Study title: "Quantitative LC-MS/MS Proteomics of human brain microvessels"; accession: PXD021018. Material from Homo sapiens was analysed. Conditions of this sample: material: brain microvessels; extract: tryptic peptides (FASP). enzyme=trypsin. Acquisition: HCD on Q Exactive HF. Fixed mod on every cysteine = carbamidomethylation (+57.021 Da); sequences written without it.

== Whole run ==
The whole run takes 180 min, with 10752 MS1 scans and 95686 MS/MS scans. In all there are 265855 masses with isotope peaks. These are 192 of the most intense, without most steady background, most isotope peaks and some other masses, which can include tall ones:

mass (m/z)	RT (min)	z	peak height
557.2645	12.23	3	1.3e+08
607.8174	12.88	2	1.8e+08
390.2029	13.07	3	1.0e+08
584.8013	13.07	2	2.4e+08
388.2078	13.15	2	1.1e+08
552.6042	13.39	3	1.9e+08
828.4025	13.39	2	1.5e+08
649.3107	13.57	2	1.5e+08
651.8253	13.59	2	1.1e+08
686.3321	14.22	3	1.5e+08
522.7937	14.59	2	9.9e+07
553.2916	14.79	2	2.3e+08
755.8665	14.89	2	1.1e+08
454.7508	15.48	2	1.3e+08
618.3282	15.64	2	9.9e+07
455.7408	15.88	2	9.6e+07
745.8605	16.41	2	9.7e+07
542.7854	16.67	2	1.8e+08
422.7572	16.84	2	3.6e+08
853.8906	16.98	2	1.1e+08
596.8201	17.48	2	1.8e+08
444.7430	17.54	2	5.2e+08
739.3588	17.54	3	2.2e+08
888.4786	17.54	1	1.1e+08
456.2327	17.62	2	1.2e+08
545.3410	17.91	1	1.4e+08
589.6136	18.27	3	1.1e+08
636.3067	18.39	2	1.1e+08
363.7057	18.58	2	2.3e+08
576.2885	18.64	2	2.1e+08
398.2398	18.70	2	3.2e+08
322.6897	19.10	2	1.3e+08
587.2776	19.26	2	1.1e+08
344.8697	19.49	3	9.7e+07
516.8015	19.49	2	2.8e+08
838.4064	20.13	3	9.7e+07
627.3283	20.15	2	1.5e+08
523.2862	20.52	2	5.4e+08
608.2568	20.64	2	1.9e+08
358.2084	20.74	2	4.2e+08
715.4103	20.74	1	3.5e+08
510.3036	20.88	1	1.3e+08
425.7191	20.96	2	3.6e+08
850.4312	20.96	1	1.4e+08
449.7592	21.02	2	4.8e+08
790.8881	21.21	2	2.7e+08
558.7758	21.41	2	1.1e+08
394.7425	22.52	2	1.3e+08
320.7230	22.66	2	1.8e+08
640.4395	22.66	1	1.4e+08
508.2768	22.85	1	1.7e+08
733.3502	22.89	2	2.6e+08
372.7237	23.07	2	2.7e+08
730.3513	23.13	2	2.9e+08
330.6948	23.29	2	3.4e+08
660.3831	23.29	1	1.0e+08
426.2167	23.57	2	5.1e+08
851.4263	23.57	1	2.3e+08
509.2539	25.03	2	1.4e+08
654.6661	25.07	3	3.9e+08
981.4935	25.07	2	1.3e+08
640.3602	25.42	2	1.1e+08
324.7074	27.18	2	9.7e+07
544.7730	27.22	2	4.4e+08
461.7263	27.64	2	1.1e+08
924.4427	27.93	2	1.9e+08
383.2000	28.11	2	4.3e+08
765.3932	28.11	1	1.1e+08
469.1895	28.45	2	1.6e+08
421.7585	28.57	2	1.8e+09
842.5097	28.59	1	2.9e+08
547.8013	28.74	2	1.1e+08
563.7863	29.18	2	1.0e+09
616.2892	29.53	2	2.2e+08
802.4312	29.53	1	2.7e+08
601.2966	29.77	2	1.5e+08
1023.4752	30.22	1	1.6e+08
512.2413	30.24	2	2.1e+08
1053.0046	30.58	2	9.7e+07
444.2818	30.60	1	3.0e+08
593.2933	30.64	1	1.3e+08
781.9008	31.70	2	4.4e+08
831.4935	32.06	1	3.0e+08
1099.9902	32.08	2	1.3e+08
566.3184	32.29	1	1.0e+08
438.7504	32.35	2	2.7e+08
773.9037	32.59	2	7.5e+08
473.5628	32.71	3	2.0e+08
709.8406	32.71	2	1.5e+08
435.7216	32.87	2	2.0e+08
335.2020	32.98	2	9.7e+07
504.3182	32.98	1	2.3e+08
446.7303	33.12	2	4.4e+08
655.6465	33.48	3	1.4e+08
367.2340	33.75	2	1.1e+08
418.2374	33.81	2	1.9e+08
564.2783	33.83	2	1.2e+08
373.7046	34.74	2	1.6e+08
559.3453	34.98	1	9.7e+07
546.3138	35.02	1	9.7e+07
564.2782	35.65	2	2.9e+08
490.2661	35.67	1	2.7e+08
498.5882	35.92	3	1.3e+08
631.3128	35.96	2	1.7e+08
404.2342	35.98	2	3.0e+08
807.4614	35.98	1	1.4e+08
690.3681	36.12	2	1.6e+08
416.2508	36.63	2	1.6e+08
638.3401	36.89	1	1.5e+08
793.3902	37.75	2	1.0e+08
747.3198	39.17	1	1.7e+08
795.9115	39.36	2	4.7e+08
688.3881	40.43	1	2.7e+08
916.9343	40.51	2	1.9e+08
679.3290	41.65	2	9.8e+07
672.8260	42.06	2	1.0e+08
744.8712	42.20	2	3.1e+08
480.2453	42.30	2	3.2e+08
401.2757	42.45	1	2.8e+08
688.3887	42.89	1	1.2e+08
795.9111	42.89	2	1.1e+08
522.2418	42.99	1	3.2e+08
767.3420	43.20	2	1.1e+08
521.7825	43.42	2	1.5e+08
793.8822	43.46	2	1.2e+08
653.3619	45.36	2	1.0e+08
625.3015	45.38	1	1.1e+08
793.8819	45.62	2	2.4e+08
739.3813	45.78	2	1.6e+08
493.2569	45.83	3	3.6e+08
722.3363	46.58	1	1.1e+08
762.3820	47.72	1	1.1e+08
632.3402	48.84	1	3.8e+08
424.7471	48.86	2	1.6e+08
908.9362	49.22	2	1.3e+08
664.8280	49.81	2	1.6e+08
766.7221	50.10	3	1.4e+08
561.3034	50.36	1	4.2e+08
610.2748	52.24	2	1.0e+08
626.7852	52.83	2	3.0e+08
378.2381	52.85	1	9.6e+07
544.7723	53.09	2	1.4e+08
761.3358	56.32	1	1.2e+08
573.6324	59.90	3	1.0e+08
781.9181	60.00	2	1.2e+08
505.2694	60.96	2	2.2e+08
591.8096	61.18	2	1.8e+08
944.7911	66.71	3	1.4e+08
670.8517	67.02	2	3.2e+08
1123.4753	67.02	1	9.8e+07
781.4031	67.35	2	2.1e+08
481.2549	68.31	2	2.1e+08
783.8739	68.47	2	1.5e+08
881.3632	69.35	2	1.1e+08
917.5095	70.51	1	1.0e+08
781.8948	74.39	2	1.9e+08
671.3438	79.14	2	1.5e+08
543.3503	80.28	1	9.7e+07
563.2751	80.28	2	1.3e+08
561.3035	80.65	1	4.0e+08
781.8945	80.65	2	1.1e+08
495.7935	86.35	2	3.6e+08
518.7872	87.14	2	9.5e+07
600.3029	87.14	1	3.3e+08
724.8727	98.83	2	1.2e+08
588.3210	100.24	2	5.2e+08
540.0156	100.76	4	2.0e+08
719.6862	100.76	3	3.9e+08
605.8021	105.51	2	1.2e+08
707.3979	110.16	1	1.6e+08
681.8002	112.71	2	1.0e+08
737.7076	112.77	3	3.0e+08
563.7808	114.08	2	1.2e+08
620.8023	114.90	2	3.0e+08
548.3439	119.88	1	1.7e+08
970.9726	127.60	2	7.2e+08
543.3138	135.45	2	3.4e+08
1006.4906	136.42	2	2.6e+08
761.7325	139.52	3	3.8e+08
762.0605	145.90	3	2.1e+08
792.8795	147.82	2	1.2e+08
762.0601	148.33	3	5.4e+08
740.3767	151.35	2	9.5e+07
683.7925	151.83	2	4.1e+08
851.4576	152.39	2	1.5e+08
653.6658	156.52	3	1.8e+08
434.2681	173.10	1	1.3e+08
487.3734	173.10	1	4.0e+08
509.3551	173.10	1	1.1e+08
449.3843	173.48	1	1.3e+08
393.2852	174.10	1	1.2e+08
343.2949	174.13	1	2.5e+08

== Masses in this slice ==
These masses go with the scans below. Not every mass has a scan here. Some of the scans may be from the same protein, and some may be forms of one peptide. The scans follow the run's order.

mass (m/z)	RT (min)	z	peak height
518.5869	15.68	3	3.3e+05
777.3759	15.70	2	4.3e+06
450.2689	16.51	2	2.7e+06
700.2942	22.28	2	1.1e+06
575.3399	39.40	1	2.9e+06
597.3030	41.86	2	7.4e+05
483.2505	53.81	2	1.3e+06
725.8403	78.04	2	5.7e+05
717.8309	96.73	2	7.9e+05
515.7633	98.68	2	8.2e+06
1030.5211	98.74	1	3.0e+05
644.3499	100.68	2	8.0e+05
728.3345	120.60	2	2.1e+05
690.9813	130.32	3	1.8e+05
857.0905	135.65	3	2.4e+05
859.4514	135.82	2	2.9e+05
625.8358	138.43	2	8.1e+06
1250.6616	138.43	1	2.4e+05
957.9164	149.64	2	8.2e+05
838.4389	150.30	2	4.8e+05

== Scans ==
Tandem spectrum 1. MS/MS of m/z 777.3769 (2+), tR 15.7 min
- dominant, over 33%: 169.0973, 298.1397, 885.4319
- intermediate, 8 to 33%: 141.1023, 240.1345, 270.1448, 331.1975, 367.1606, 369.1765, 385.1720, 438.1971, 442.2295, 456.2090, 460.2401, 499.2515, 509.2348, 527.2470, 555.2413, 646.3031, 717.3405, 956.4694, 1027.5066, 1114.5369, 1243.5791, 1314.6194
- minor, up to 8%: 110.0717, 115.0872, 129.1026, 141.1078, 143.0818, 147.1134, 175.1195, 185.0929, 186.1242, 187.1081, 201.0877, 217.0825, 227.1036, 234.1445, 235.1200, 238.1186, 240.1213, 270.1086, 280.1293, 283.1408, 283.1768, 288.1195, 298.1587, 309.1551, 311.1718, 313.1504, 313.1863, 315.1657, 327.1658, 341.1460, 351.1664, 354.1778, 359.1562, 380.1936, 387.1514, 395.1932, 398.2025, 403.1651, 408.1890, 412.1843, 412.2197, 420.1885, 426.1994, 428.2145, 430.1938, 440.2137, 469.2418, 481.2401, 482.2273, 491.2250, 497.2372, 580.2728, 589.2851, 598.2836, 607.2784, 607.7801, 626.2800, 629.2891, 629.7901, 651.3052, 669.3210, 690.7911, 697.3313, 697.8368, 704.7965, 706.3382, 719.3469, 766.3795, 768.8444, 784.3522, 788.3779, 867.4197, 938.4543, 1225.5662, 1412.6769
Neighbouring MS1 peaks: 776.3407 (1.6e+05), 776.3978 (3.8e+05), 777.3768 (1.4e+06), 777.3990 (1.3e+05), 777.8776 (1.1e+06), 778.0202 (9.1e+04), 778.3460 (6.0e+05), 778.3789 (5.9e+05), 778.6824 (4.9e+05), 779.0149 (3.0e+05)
Ion assignments: 147.1134 [y1 +K] | 234.1445 [y2 +S] | 331.1975 [y3 +P] | 460.2401 [y4 +E] | 589.2851 [y5 +E] | 646.3031 [y6 +G] | 717.3405 [y7 +A] | 788.3779 [y8 +A] | 885.4319 [y9 +P] | 956.4694 [y10 +A] | 1027.5066 [y11 +A] | 1114.5369 [y12 +S] | 1243.5791 [y13 +E] | 1314.6194 [y14 +A] | 706.3382 [y15^2+ +P] | 143.0818 [b2 +AA] | 240.1345 [b3 +P] | 311.1718 [b4 +A] | 440.2137 [b5 +E] | 527.2470 [b6 +S] | 598.2836 [b7 +A] | 669.3210 [b8 +A] | 766.3795 [b9 +P] | 129.1026 [y1-H2O] | 313.1863 [y3-H2O] | 442.2295 [y4-H2O] | 867.4197 [y9-H2O] | 938.4543 [y10-H2O] | 1225.5662 [y13-H2O] | 697.3313 [y15-H2O^2+] | 509.2348 [b6-H2O] | 580.2728 [b7-H2O] | 651.3052 [b8-H2O] | 115.0872 [a2] | 283.1768 [a4] | 412.2197 [a5] | 499.2515 [a6] | 141.1023 [int(AP-CO)] | 169.0973 [int(AP)] | 185.0929 [int(PS)] | 201.0877 [int(AE)] | 217.0825 [int(ES)] | 227.1036 [int(EP)] | 270.1086 [int(AES-H2O)] | 280.1293 [int(PAE-H2O)] | 288.1195 [int(AES)] | 298.1397 [int(PAE)] | 327.1658 [int(SAAP)] | 359.1562 [int(AESA)] | 369.1765 [int(APAE)] | 385.1720 [int(PAES)] | 387.1514 [int(AGEE)] | 426.1994 [int(PAAGE)] | 456.2090 [int(PAESA)] | 555.2413 [int(PAAGEE)]
Suggested sequence: AAPAESAAPAAGEEPSK (very high)
Source protein: Brain acid soluble protein 1 (BASP1, P80723)

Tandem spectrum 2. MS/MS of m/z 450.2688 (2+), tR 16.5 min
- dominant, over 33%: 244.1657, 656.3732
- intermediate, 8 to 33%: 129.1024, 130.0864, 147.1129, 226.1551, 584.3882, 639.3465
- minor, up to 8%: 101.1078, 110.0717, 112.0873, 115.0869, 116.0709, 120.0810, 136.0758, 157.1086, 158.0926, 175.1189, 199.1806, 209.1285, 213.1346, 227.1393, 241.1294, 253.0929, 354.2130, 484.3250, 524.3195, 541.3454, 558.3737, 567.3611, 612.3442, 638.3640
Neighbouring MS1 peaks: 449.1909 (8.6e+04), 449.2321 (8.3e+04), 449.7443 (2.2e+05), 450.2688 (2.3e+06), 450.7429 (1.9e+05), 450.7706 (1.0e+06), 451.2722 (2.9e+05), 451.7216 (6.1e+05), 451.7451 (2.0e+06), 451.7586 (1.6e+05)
Ion assignments: 147.1129 [y1 +K] | 244.1657 [y2 +P] | 484.3250 [b4] | 541.3454 [b5 +G] | 656.3732 [b6 +D] | 129.1024 [y1-H2O] | 130.0864 [y1-NH3] | 226.1551 [y2-H2O] | 227.1393 [y2-NH3] | 241.1294 [b2-NH3] | 354.2130 [b3-NH3] | 524.3195 [b5-NH3] | 638.3640 [b6-H2O] | 639.3465 [b6-NH3] | 101.1078 [imm(K)] | 112.0873 [imm(R-NH3)]
Suggested sequence: RTLLGDPK (very high)
Source protein: Glutathione hydrolase 1 proenzyme (GGT1, P19440) (or a close relative)

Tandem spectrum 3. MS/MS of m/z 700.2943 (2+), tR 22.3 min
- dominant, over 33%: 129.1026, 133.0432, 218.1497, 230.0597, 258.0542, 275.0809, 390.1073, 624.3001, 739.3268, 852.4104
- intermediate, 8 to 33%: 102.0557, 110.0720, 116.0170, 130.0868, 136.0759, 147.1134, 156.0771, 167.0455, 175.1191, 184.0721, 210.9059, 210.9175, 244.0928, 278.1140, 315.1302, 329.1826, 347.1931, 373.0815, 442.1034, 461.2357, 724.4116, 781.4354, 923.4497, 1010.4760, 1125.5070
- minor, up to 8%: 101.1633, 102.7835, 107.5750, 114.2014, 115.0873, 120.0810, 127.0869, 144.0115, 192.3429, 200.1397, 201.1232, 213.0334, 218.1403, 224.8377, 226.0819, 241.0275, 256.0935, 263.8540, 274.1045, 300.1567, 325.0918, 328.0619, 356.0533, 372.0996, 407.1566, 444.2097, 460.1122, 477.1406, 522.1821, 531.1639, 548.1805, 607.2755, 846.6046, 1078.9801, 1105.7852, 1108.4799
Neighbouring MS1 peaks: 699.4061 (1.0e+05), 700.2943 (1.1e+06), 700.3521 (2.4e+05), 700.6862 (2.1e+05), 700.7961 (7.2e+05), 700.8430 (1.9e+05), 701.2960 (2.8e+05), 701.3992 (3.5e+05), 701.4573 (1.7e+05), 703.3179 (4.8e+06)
Ion assignments: 147.1134 [y1 +K] | 218.1497 [y2 +A] | 347.1931 [y3 +E] | 461.2357 [y4 +N] | 624.3001 [y5 +Y] | 739.3268 [y6 +D] | 852.4104 [y7 +L] | 923.4497 [y8 +A] | 1010.4760 [y9 +S] | 1125.5070 [y10 +D] | 275.0809 [b2 +CN] | 390.1073 [b3 +D] | 477.1406 [b4 +S] | 548.1805 [b5 +A] | 129.1026 [y1-H2O] | 130.0868 [y1-NH3] | 200.1397 [y2-H2O] | 201.1232 [y2-NH3] | 329.1826 [y3-H2O] | 444.2097 [y4-NH3] | 607.2755 [y5-NH3] | 1108.4799 [y10-NH3] | 258.0542 [b2-NH3] | 372.0996 [b3-H2O] | 373.0815 [b3-NH3] | 460.1122 [b4-NH3] | 133.0432 [a1] | 226.0819 [int(NE-H2O)] | 244.0928 [int(NE)] | 256.0935 [int(DSA-H2O)] | 274.1045 [int(DSA)] | 278.1140 [int(YN)] | 300.1567 [int(ALD)] | 315.1302 [int(NEA)] | 407.1566 [int(YNE)] | 522.1821 [int(DYNE)] | 102.0557 [imm(E)] | 136.0759 [imm(Y)]
Suggested sequence: CNDSALDYNEAK (very high)
Source protein: Sarcoplasmic/endoplasmic reticulum calcium ATPase 2 (ATP2A2, P16615) (or a close relative)

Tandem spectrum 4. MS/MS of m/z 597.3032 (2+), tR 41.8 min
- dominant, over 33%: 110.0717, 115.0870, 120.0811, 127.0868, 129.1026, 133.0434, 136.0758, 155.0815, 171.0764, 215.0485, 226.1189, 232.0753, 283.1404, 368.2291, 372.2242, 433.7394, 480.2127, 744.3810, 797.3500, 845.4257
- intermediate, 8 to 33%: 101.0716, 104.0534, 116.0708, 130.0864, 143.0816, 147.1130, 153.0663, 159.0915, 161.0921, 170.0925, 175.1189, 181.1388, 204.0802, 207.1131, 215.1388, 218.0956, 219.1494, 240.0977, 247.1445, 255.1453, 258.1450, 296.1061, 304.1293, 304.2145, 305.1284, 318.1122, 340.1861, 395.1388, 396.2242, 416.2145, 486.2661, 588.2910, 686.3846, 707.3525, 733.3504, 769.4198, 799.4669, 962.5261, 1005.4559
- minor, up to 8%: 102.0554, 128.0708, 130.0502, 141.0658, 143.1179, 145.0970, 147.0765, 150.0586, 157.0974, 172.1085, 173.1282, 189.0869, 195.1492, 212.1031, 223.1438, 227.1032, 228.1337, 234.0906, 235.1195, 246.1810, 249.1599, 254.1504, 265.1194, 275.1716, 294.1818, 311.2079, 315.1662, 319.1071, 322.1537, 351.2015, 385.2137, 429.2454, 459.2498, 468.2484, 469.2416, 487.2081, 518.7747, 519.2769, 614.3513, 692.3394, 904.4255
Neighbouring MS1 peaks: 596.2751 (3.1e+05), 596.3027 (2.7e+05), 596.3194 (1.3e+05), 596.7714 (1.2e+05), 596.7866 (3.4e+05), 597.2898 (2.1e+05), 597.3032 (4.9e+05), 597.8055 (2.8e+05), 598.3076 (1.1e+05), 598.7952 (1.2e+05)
Ion assignments: 147.1130 [y1 +K] | 275.1716 [y2 +Q] | 372.2242 [y3 +P] | 486.2661 [y4 +N] | 686.3846 [y6 +SI] | 799.4669 [y7 +L] | 962.5261 [y8 +Y] | 232.0753 [b2 +AC] | 395.1388 [b3 +Y] | 129.1026 [y1-H2O] | 130.0864 [y1-NH3] | 258.1450 [y2-NH3] | 469.2416 [y4-NH3] | 204.0802 [a2] | 315.1662 [int(SIN)] | 101.0716 [imm(Q)] | 133.0434 [imm(C(cam))] | 136.0758 [imm(Y)]
Suggested sequence: ACYLSINPQK (very high)
Source protein: Alpha-centractin (ACTR1A, P61163) (or a close relative)

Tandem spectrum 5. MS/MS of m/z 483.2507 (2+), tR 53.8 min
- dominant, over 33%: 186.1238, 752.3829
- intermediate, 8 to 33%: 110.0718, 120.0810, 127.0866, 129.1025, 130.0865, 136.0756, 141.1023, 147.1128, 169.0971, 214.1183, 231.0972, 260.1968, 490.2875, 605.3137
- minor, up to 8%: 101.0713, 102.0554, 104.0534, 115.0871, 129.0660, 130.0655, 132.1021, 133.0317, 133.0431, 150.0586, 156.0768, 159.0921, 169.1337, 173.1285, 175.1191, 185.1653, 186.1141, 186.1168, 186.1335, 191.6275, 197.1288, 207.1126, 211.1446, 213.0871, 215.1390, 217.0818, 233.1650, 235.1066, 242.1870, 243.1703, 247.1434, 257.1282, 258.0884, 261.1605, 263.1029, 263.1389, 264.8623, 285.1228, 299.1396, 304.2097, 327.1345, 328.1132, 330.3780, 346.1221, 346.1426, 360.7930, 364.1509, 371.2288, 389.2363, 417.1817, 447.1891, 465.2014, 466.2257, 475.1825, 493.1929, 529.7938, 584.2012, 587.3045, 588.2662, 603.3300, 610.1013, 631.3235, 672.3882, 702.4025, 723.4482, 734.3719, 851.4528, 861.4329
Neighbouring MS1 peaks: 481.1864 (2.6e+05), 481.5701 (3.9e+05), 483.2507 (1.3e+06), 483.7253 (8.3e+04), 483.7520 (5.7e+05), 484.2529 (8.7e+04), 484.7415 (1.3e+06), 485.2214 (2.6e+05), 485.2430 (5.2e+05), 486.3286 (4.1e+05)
Ion assignments: 147.1128 [y1 +K] | 260.1968 [y2 +L] | 389.2363 [y3 +E] | 490.2875 [y4 +T] | 605.3137 [y5 +D] | 752.3829 [y6 +F] | 851.4528 [y7 +V] | 214.1183 [b2 +NV] | 129.1025 [y1-H2O] | 130.0865 [y1-NH3] | 242.1870 [y2-H2O] | 243.1703 [y2-NH3] | 371.2288 [y3-H2O] | 587.3045 [y5-H2O] | 734.3719 [y6-H2O] | 186.1238 [a2] | 213.0871 [int(TE-H2O)] | 217.0818 [int(DT)] | 231.0972 [int(TE)] | 235.1066 [int(FD-CO)] | 247.1434 [int(VF)] | 263.1029 [int(FD)] | 328.1132 [int(DTE-H2O)] | 346.1221 [int(DTE)] | 346.1426 [int(FDT-H2O)] | 364.1509 [int(FDT)] | 493.1929 [int(FDTE)] | 102.0554 [imm(E)] | 120.0810 [imm(F)]
Suggested sequence: NVFDTELK (very high)
Source protein: Sarcoplasmic/endoplasmic reticulum calcium ATPase 2 (ATP2A2, P16615)

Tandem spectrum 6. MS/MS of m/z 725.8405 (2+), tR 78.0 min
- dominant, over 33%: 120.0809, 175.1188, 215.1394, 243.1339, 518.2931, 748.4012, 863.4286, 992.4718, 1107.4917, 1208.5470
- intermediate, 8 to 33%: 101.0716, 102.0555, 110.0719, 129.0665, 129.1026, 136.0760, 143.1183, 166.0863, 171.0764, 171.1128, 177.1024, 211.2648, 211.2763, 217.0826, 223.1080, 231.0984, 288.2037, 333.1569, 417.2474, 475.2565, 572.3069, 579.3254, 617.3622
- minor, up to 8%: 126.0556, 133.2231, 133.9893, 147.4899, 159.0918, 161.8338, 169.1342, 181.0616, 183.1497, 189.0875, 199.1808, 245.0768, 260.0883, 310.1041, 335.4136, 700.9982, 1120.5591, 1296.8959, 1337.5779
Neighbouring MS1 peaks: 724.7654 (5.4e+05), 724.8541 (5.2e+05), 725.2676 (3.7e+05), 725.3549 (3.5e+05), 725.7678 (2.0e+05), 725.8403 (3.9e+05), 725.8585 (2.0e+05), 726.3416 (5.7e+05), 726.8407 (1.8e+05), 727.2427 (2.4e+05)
Ion assignments: 175.1188 [y1 +R] | 288.2037 [y2 +I] | 417.2474 [y3 +E] | 518.2931 [y4 +T] | 617.3622 [y5 +V] | 748.4012 [y6 +M] | 863.4286 [y7 +D] | 992.4718 [y8 +E] | 1107.4917 [y9 +D] | 1208.5470 [y10 +T] | 1337.5779 [y11 +E] | 243.1339 [b2 +LE] | 215.1394 [a2] | 189.0875 [int(TD-CO)] | 217.0826 [int(TD)] | 231.0984 [int(ET)] | 245.0768 [int(DE)] | 102.0555 [imm(E)]
Suggested sequence: LETDEDMVTEIR (very high)
Source protein: Splicing factor 3B subunit 3 (SF3B3, Q15393)

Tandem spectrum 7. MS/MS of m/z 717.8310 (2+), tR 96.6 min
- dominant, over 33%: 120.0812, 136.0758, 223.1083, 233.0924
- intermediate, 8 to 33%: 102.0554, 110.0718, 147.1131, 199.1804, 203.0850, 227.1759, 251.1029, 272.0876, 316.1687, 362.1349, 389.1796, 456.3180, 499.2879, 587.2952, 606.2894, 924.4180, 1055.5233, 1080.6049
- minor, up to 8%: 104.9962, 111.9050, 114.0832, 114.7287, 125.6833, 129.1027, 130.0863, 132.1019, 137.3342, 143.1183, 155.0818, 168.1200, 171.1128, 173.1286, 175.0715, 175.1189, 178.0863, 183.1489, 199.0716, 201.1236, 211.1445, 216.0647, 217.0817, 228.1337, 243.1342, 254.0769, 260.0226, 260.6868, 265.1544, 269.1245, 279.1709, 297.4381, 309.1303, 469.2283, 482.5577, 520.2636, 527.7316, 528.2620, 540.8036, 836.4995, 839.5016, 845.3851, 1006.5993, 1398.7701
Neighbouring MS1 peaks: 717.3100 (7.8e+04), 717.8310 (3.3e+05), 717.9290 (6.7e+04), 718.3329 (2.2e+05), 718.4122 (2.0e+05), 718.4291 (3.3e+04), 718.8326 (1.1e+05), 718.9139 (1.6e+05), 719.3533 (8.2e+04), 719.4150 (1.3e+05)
Ion assignments: 132.1019 [y1 +L] | 279.1709 [y2 +F] | 587.2952 [y5 +HGN] | 845.3851 [y7 +EE] | 1055.5233 [y9 +PL] | 528.2620 [y9^2+] | 251.1029 [b2 +YS] | 233.0924 [b2-H2O] | 362.1349 [b3-H2O] | 223.1083 [a2] | 183.1489 [int(PL-CO)] | 199.0716 [int(SE-H2O)] | 211.1445 [int(PL)] | 217.0817 [int(SE)] | 243.1342 [int(LE)] | 309.1303 [int(HGN)] | 469.2283 [int(EPLE)] | 606.2894 [int(PLEEH)] | 102.0554 [imm(E)] | 110.0718 [imm(H)] | 120.0812 [imm(F)] | 136.0758 [imm(Y)]
Suggested sequence: YSEPLEEHGNFL (very high)
Source protein: Splicing factor 3B subunit 3 (SF3B3, Q15393)

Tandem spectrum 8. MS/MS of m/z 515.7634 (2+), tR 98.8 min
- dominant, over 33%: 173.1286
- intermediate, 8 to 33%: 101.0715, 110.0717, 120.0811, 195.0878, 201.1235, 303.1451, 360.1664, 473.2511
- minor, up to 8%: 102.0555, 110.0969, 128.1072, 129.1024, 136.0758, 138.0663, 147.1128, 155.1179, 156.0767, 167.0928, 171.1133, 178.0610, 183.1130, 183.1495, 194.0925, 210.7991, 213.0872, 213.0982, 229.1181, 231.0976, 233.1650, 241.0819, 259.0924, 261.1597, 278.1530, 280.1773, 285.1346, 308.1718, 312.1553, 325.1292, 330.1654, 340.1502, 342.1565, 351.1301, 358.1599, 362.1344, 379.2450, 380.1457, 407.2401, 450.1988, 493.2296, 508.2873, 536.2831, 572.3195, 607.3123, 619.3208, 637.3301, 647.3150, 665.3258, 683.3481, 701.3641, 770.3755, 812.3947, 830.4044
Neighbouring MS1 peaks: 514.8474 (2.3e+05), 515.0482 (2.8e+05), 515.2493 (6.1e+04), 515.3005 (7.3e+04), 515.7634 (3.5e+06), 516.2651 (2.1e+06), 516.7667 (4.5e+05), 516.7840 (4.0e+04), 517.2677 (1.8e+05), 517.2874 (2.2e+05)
Ion assignments: 303.1451 [y2 +HF] | 360.1664 [y3 +G] | 473.2511 [y4 +L] | 572.3195 [y5 +V] | 701.3641 [y6 +E] | 830.4044 [y7 +E] | 201.1235 [b2 +TV] | 330.1654 [b3 +E] | 285.1346 [y2-H2O] | 342.1565 [y3-H2O] | 683.3481 [y6-H2O] | 812.3947 [y7-H2O] | 183.1130 [b2-H2O] | 312.1553 [b3-H2O] | 173.1286 [a2] | 167.0928 [int(GH-CO)] | 171.1133 [int(LG)] | 195.0878 [int(GH)] | 229.1181 [int(VE)] | 231.0976 [int(EE-CO)] | 241.0819 [int(EE-H2O)] | 259.0924 [int(EE)] | 308.1718 [int(LGH)] | 340.1502 [int(VEE-H2O)] | 358.1599 [int(VEE)] | 407.2401 [int(VLGH)] | 102.0555 [imm(E)] | 110.0717 [imm(H)] | 120.0811 [imm(F)]
Suggested sequence: TVEEVLGHF (very high)
Source protein: Sarcoplasmic/endoplasmic reticulum calcium ATPase 2 (ATP2A2, P16615)

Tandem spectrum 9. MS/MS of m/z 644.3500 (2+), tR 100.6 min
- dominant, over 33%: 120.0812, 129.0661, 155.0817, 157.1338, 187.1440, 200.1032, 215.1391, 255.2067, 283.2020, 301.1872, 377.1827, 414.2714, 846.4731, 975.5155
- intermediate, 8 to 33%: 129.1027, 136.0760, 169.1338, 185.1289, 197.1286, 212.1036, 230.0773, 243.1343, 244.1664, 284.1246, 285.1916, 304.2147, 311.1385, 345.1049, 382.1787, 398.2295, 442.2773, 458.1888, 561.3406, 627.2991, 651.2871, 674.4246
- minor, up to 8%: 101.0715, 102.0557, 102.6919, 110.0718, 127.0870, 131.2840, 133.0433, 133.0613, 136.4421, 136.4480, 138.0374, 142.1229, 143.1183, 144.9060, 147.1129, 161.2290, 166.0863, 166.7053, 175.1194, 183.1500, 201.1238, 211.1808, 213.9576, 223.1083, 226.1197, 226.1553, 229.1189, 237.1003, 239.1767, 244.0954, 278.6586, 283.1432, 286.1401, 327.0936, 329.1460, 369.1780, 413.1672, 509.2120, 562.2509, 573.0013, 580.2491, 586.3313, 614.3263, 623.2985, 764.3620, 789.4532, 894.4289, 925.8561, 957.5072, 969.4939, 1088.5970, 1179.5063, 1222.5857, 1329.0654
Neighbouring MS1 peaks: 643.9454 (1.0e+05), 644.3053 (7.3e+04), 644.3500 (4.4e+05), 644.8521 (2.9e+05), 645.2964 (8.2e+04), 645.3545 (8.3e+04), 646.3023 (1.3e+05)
Ion assignments: 147.1129 [y1 +K] | 244.1664 [y2 +P] | 301.1872 [y3 +G] | 414.2714 [y4 +I] | 561.3406 [y5 +F] | 674.4246 [y6 +I] | 789.4532 [y7 +D] | 846.4731 [y8 +G] | 975.5155 [y9 +E] | 1088.5970 [y10 +L] | 129.0661 [b2 +AG] | 200.1032 [b3 +A] | 129.1027 [y1-H2O] | 226.1553 [y2-H2O] | 957.5072 [y9-H2O] | 101.0715 [a2] | 286.1401 [int(GDI)] | 102.0557 [imm(E)] | 120.0812 [imm(F)]
Suggested sequence: AGALEGDIFIGPK (high); alternatively AGALEGDLFIGPK (very low)
The I/L forms fit the peaks equally well.
Source protein: Alpha-centractin (ACTR1A, P61163) (or a close relative)

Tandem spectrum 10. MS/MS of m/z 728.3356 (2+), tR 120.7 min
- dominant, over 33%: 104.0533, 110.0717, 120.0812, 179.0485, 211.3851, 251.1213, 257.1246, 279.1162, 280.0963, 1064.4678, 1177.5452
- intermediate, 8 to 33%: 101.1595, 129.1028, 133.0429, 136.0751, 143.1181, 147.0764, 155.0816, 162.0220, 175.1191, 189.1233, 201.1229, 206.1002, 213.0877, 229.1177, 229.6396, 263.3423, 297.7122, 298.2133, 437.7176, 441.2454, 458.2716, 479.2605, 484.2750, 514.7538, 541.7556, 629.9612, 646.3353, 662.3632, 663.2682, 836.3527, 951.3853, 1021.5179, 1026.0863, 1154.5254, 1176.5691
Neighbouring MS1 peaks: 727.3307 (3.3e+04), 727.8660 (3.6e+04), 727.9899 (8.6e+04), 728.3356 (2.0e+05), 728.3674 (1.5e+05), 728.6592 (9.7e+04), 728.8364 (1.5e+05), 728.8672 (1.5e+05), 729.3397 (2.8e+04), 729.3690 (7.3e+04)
Ion assignments: 179.0485 [y1 +C] | 280.0963 [y2 +T] | 836.3527 [y7] | 951.3853 [y8 +D] | 1064.4678 [y9 +L] | 1177.5452 [y10 +I] | 279.1162 [b2 +MF] | 1176.5691 [b10] | 251.1213 [a2] | 201.1229 [int(LD-CO)] | 229.1177 [int(LD)] | 104.0533 [imm(M)] | 120.0812 [imm(F)] | 133.0429 [imm(C(cam))]
Suggested sequence: MFILDRVEGDTC (very high)
Source protein: Sarcoplasmic/endoplasmic reticulum calcium ATPase 2 (ATP2A2, P16615)

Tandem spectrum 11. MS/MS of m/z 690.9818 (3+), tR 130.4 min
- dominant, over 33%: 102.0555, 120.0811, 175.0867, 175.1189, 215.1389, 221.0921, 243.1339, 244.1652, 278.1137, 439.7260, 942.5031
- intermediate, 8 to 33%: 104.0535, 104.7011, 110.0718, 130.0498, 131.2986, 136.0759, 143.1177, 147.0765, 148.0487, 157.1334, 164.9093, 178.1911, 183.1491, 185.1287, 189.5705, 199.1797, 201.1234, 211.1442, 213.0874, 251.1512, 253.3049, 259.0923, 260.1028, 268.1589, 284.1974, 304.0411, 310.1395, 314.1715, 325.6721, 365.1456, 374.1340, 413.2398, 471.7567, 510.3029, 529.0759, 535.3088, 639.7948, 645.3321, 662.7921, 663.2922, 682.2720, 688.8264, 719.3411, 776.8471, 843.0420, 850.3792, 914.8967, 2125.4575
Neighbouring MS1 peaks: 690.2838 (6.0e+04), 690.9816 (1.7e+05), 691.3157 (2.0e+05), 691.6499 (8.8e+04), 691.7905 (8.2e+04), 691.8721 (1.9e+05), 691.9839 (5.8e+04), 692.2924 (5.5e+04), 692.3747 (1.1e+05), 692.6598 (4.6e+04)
Ion assignments: 175.1189 [y1 +R] | 535.3088 [y4 +GFR] | 268.1589 [y4^2+] | 325.6721 [y5^2+ +D] | 439.7260 [y7^2+ +ID] | 662.7921 [y11^2+] | 719.3411 [y12^2+ +I] | 776.8471 [y13^2+ +D] | 850.3792 [y14^2+ +F] | 914.8967 [y15^2+ +E] | 243.1339 [b2 +LE] | 215.1389 [a2] | 102.0555 [imm(E)] | 120.0811 [imm(F)] | 663.2922 [y11^2+ isotope]
Suggested sequence: LEEFDISEDDIDDGFRR (very high)
Source protein: Calpain-2 catalytic subunit (CAPN2, P17655)

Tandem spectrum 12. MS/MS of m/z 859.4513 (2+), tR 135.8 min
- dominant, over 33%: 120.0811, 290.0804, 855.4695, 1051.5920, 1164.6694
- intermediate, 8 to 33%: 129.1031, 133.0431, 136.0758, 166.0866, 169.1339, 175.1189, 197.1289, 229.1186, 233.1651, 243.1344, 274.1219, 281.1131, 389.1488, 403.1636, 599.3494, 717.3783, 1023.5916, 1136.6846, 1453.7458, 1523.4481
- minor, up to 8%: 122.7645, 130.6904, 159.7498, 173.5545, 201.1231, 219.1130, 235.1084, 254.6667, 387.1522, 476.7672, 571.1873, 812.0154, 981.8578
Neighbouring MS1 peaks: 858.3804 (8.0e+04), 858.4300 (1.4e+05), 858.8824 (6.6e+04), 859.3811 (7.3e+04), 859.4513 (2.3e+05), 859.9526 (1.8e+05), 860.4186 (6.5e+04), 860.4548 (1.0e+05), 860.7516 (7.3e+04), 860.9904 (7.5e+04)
Ion assignments: 166.0866 [y1 +F] | 599.3494 [b5] | 855.4695 [b7 +QQ] | 476.7672 [b8^2+ +P] | 1051.5920 [b9 +V] | 1164.6694 [b10 +L] | 1453.7458 [b12 +CE] | 1023.5916 [a9] | 1136.6846 [a10] | 169.1339 [int(PV-CO)] | 197.1289 [int(PV)] | 201.1231 [int(TV)] | 229.1186 [int(EV)] | 243.1344 [int(IE)] | 274.1219 [int(LC)] | 290.0804 [int(CE)] | 389.1488 [int(CEV)] | 403.1636 [int(LCE)] | 120.0811 [imm(F)] | 133.0431 [imm(C(cam))]
Suggested sequence: RTVIEQQPVLCEVF (very high)
Source protein: Glutathione hydrolase 1 proenzyme (GGT1, P19440) (or a close relative)

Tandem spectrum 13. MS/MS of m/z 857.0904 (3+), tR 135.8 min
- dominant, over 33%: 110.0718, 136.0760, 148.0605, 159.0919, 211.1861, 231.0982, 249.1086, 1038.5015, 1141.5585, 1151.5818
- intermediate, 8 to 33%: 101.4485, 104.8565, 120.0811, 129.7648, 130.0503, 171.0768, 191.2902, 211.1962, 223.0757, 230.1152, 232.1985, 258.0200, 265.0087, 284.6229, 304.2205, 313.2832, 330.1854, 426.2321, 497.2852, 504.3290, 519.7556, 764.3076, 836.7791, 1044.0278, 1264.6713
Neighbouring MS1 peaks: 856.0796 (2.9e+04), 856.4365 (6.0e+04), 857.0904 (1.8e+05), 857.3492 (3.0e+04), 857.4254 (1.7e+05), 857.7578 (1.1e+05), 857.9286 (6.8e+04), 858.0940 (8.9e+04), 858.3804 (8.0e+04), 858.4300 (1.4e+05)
Ion assignments: 148.0605 [y1 +E] | 249.1086 [y2 +T] | 497.2852 [b4] | 1038.5015 [b9] | 519.7556 [b9^2+] | 1151.5818 [b10 +L] | 1264.6713 [b11 +I] | 1044.0278 [b18^2+] | 130.0503 [y1-H2O] | 231.0982 [y2-H2O] | 110.0718 [imm(H)] | 120.0811 [imm(F)] | 136.0760 [imm(Y)]
Suggested sequence: FVIHPESNNLIIIETDHNAYTE (high)
Source protein: Splicing factor 3B subunit 3 (SF3B3, Q15393)

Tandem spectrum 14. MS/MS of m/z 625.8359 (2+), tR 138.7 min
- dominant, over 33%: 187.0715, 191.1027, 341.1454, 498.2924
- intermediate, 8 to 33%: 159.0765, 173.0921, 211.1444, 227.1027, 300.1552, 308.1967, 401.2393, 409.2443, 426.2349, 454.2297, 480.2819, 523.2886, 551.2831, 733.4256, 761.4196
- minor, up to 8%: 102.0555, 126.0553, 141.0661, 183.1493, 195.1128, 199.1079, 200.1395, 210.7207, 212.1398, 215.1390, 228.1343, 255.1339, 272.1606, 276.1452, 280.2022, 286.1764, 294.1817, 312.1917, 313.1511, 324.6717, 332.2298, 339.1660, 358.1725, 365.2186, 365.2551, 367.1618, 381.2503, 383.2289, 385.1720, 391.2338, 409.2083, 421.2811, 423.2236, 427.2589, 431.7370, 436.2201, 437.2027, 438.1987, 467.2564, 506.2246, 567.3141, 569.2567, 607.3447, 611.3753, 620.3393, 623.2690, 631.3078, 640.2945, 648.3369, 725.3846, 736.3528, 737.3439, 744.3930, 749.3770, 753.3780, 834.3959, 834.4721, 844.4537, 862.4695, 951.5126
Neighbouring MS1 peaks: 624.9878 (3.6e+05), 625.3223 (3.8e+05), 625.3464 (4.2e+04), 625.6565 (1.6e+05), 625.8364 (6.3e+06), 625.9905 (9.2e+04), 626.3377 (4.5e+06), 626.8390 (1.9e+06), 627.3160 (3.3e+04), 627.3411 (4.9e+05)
Ion assignments: 191.1027 [y2 +TA] | 401.2393 [y4 +PL] | 498.2924 [y5 +P] | 611.3753 [y6 +L] | 951.5126 [y9 +PEN] | 187.0715 [b2 +DA] | 300.1552 [b3 +I] | 640.2945 [b6 +PEN] | 753.3780 [b7 +L] | 173.0921 [y2-H2O] | 286.1764 [y3-H2O] | 383.2289 [y4-H2O] | 480.2819 [y5-H2O] | 623.2690 [b6-NH3] | 736.3528 [b7-NH3] | 159.0765 [a2] | 272.1606 [a3] | 725.3846 [a7] | 183.1493 [int(IP-CO)] | 195.1128 [int(PP)] | 199.1079 [int(PE-CO)] | 200.1395 [int(NL-CO)] | 211.1444 [int(IP)] | 215.1390 [int(LT)] | 227.1027 [int(PE)] | 228.1343 [int(NL)] | 294.1817 [int(PLT-H2O)] | 308.1967 [int(LPP)] | 312.1917 [int(PLT)] | 341.1454 [int(PEN)] | 409.2443 [int(PPLT)] | 421.2811 [int(LPPL)] | 454.2297 [int(IPEN)] | 551.2831 [int(PENLP)] | 648.3369 [int(PENLPP)] | 102.0555 [imm(E)]
Suggested sequence: DAIPENLPPLTA (very high)
Source protein: Albumin (ALB, P02769, Bos taurus), a common contaminant

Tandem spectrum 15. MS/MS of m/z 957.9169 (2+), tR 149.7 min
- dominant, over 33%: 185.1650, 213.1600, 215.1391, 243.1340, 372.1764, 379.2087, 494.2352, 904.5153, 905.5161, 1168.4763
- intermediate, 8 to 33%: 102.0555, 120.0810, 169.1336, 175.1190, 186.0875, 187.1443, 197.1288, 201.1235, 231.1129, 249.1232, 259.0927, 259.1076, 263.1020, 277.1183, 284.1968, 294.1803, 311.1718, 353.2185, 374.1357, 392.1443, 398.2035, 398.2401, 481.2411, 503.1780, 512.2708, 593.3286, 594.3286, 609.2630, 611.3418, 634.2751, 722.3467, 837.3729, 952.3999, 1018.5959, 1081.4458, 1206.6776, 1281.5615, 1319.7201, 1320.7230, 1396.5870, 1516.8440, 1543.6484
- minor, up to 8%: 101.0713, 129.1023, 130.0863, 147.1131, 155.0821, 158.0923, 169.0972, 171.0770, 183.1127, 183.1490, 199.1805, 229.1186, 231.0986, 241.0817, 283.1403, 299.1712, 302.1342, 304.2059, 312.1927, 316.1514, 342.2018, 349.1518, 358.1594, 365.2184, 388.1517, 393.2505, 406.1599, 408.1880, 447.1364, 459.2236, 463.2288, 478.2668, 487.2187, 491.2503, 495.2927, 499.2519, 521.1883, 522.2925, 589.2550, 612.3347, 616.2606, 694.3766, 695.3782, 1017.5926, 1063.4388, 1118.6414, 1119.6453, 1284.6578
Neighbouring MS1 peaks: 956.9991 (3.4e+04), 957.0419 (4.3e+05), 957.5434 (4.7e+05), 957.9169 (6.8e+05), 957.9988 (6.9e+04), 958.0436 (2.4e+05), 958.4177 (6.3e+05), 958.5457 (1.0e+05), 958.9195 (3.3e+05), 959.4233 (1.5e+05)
Compared with scan 11, this peptide measures about 156.10 Da lighter. The peaks in common include scan 11's b2 and y1. Moved by the same mass: scan 11's y4 to 379.2087 (y3 here).
Ion assignments: 175.1190 [y1 +R] | 379.2087 [y3 +GF] | 494.2352 [y4 +D] | 609.2630 [y5 +D] | 722.3467 [y6 +I] | 837.3729 [y7 +D] | 952.3999 [y8 +D] | 1081.4458 [y9 +E] | 1168.4763 [y10 +S] | 1281.5615 [y11 +I] | 1396.5870 [y12 +D] | 1543.6484 [y13 +F] | 243.1340 [b2 +LE] | 372.1764 [b3 +E] | 634.2751 [b5 +FD] | 158.0923 [y1-NH3] | 1063.4388 [y9-H2O] | 616.2606 [b5-H2O] | 215.1391 [a2] | 183.1127 [int(IS-H2O)] | 201.1235 [int(IS)] | 229.1186 [int(DI)] | 231.0986 [int(EE-CO)] | 241.0817 [int(EE-H2O)] | 249.1232 [int(EF-CO)] | 259.0927 [int(EE)] | 259.1076 [int(EF-H2O)] | 263.1020 [int(FD)] | 277.1183 [int(EF)] | 316.1514 [int(DIS)] | 374.1357 [int(EFD-H2O)] | 388.1517 [int(EEF-H2O)] | 392.1443 [int(EFD)] | 406.1599 [int(EEF)] | 447.1364 [int(SEDD)] | 521.1883 [int(EEFD)] | 102.0555 [imm(E)] | 120.0810 [imm(F)]
Suggested sequence: LEEFDISEDDIDDGFR (very high)
Source protein: Calpain-2 catalytic subunit (CAPN2, P17655)

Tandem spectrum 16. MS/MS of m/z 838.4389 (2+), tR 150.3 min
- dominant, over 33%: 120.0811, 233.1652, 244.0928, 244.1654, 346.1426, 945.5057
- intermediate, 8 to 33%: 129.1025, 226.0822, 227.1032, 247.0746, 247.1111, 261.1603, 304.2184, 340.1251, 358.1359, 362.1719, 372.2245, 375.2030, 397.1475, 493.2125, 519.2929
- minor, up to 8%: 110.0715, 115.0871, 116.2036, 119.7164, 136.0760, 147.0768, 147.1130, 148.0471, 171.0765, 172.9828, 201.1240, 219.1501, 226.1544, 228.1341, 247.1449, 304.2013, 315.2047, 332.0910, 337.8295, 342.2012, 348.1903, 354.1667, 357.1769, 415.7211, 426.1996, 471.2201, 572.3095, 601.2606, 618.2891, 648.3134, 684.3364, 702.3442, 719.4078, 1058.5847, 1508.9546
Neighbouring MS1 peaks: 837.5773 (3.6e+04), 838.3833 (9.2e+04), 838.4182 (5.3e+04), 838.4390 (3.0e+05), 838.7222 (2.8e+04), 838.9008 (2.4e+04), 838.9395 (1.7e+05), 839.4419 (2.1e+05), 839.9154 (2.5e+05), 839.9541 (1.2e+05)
Ion assignments: 147.1130 [y1 +K] | 244.1654 [y2 +P] | 315.2047 [y3 +A] | 372.2245 [y4 +G] | 519.2929 [y5 +F] | 719.4078 [y7 +SI] | 945.5057 [y9 +PE] | 1058.5847 [y10 +L] | 261.1603 [b2 +FL] | 375.2030 [b3 +N] | 618.2891 [b5 +EN] | 129.1025 [y1-H2O] | 226.1544 [y2-H2O] | 415.7211 [y8-H2O^2+] | 601.2606 [b5-NH3] | 233.1652 [a2] | 201.1240 [int(SI)] | 226.0822 [int(NE-H2O)] | 227.1032 [int(PE)] | 228.1341 [int(LN)] | 244.0928 [int(NE)] | 340.1251 [int(NEN-H2O)] | 348.1903 [int(SIF)] | 357.1769 [int(LNE)] | 358.1359 [int(NEN)] | 471.2201 [int(LNEN)] | 120.0811 [imm(F)]
Suggested sequence: FLNENLPESIFGAPK (very high)
Source protein: Splicing factor 3B subunit 3 (SF3B3, Q15393)

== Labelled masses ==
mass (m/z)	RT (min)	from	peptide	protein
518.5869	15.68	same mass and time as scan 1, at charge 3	AAPAESAAPAAGEEPSK	BASP1
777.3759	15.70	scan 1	AAPAESAAPAAGEEPSK	BASP1
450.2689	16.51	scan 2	RTLLGDPK	GGT1 (or a close relative)
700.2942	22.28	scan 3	CNDSALDYNEAK	ATP2A2 (or a close relative)
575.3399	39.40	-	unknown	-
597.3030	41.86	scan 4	ACYLSINPQK	ACTR1A (or a close relative)
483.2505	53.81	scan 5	NVFDTELK	ATP2A2
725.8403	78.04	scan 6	LETDEDMVTEIR	SF3B3
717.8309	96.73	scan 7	YSEPLEEHGNFL	SF3B3
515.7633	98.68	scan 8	TVEEVLGHF	ATP2A2
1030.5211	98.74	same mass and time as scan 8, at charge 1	TVEEVLGHF	ATP2A2
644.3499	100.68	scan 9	AGALEGDIFIGPK	ACTR1A (or a close relative)
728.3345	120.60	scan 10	MFILDRVEGDTC	ATP2A2
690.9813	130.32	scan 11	LEEFDISEDDIDDGFRR	CAPN2
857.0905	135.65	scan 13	FVIHPESNNLIIIETDHNAYTE	SF3B3
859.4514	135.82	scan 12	RTVIEQQPVLCEVF	GGT1 (or a close relative)
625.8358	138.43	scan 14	DAIPENLPPLTA	ALB of Bos taurus, a contaminant
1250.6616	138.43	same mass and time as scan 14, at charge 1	DAIPENLPPLTA	ALB of Bos taurus, a contaminant
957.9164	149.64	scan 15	LEEFDISEDDIDDGFR	CAPN2
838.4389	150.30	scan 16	FLNENLPESIFGAPK	SF3B3

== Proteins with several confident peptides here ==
- Scans 2 and 12: 2 peptides of Glutathione hydrolase 1 proenzyme (GGT1, P19440). These scans cover residues 182-195 and 327-334 of its 569 residues. Each could also come from a close relative.
- Scans 3, 5, 8 and 10: 4 peptides of Sarcoplasmic/endoplasmic reticulum calcium ATPase 2 (ATP2A2, P16615). These scans cover residues 8-16, 366-377, 420-431 and 453-460 of its 1042 residues. 1 of the peptides could also come from a close relative.
- Scans 4 and 9: 2 peptides of Alpha-centractin (ACTR1A, P61163). These scans cover residues 49-61 and 221-230 of its 376 residues. Each could also come from a close relative.
- Scans 6, 7, 13 and 16: 4 peptides of Splicing factor 3B subunit 3 (SF3B3, Q15393). These scans cover residues 224-235, 315-326, 788-809 and 842-856 of its 1217 residues.
- Scans 11 and 15: 2 peptides of Calpain-2 catalytic subunit (CAPN2, P17655). These scans cover residues 520-536 of its 700 residues.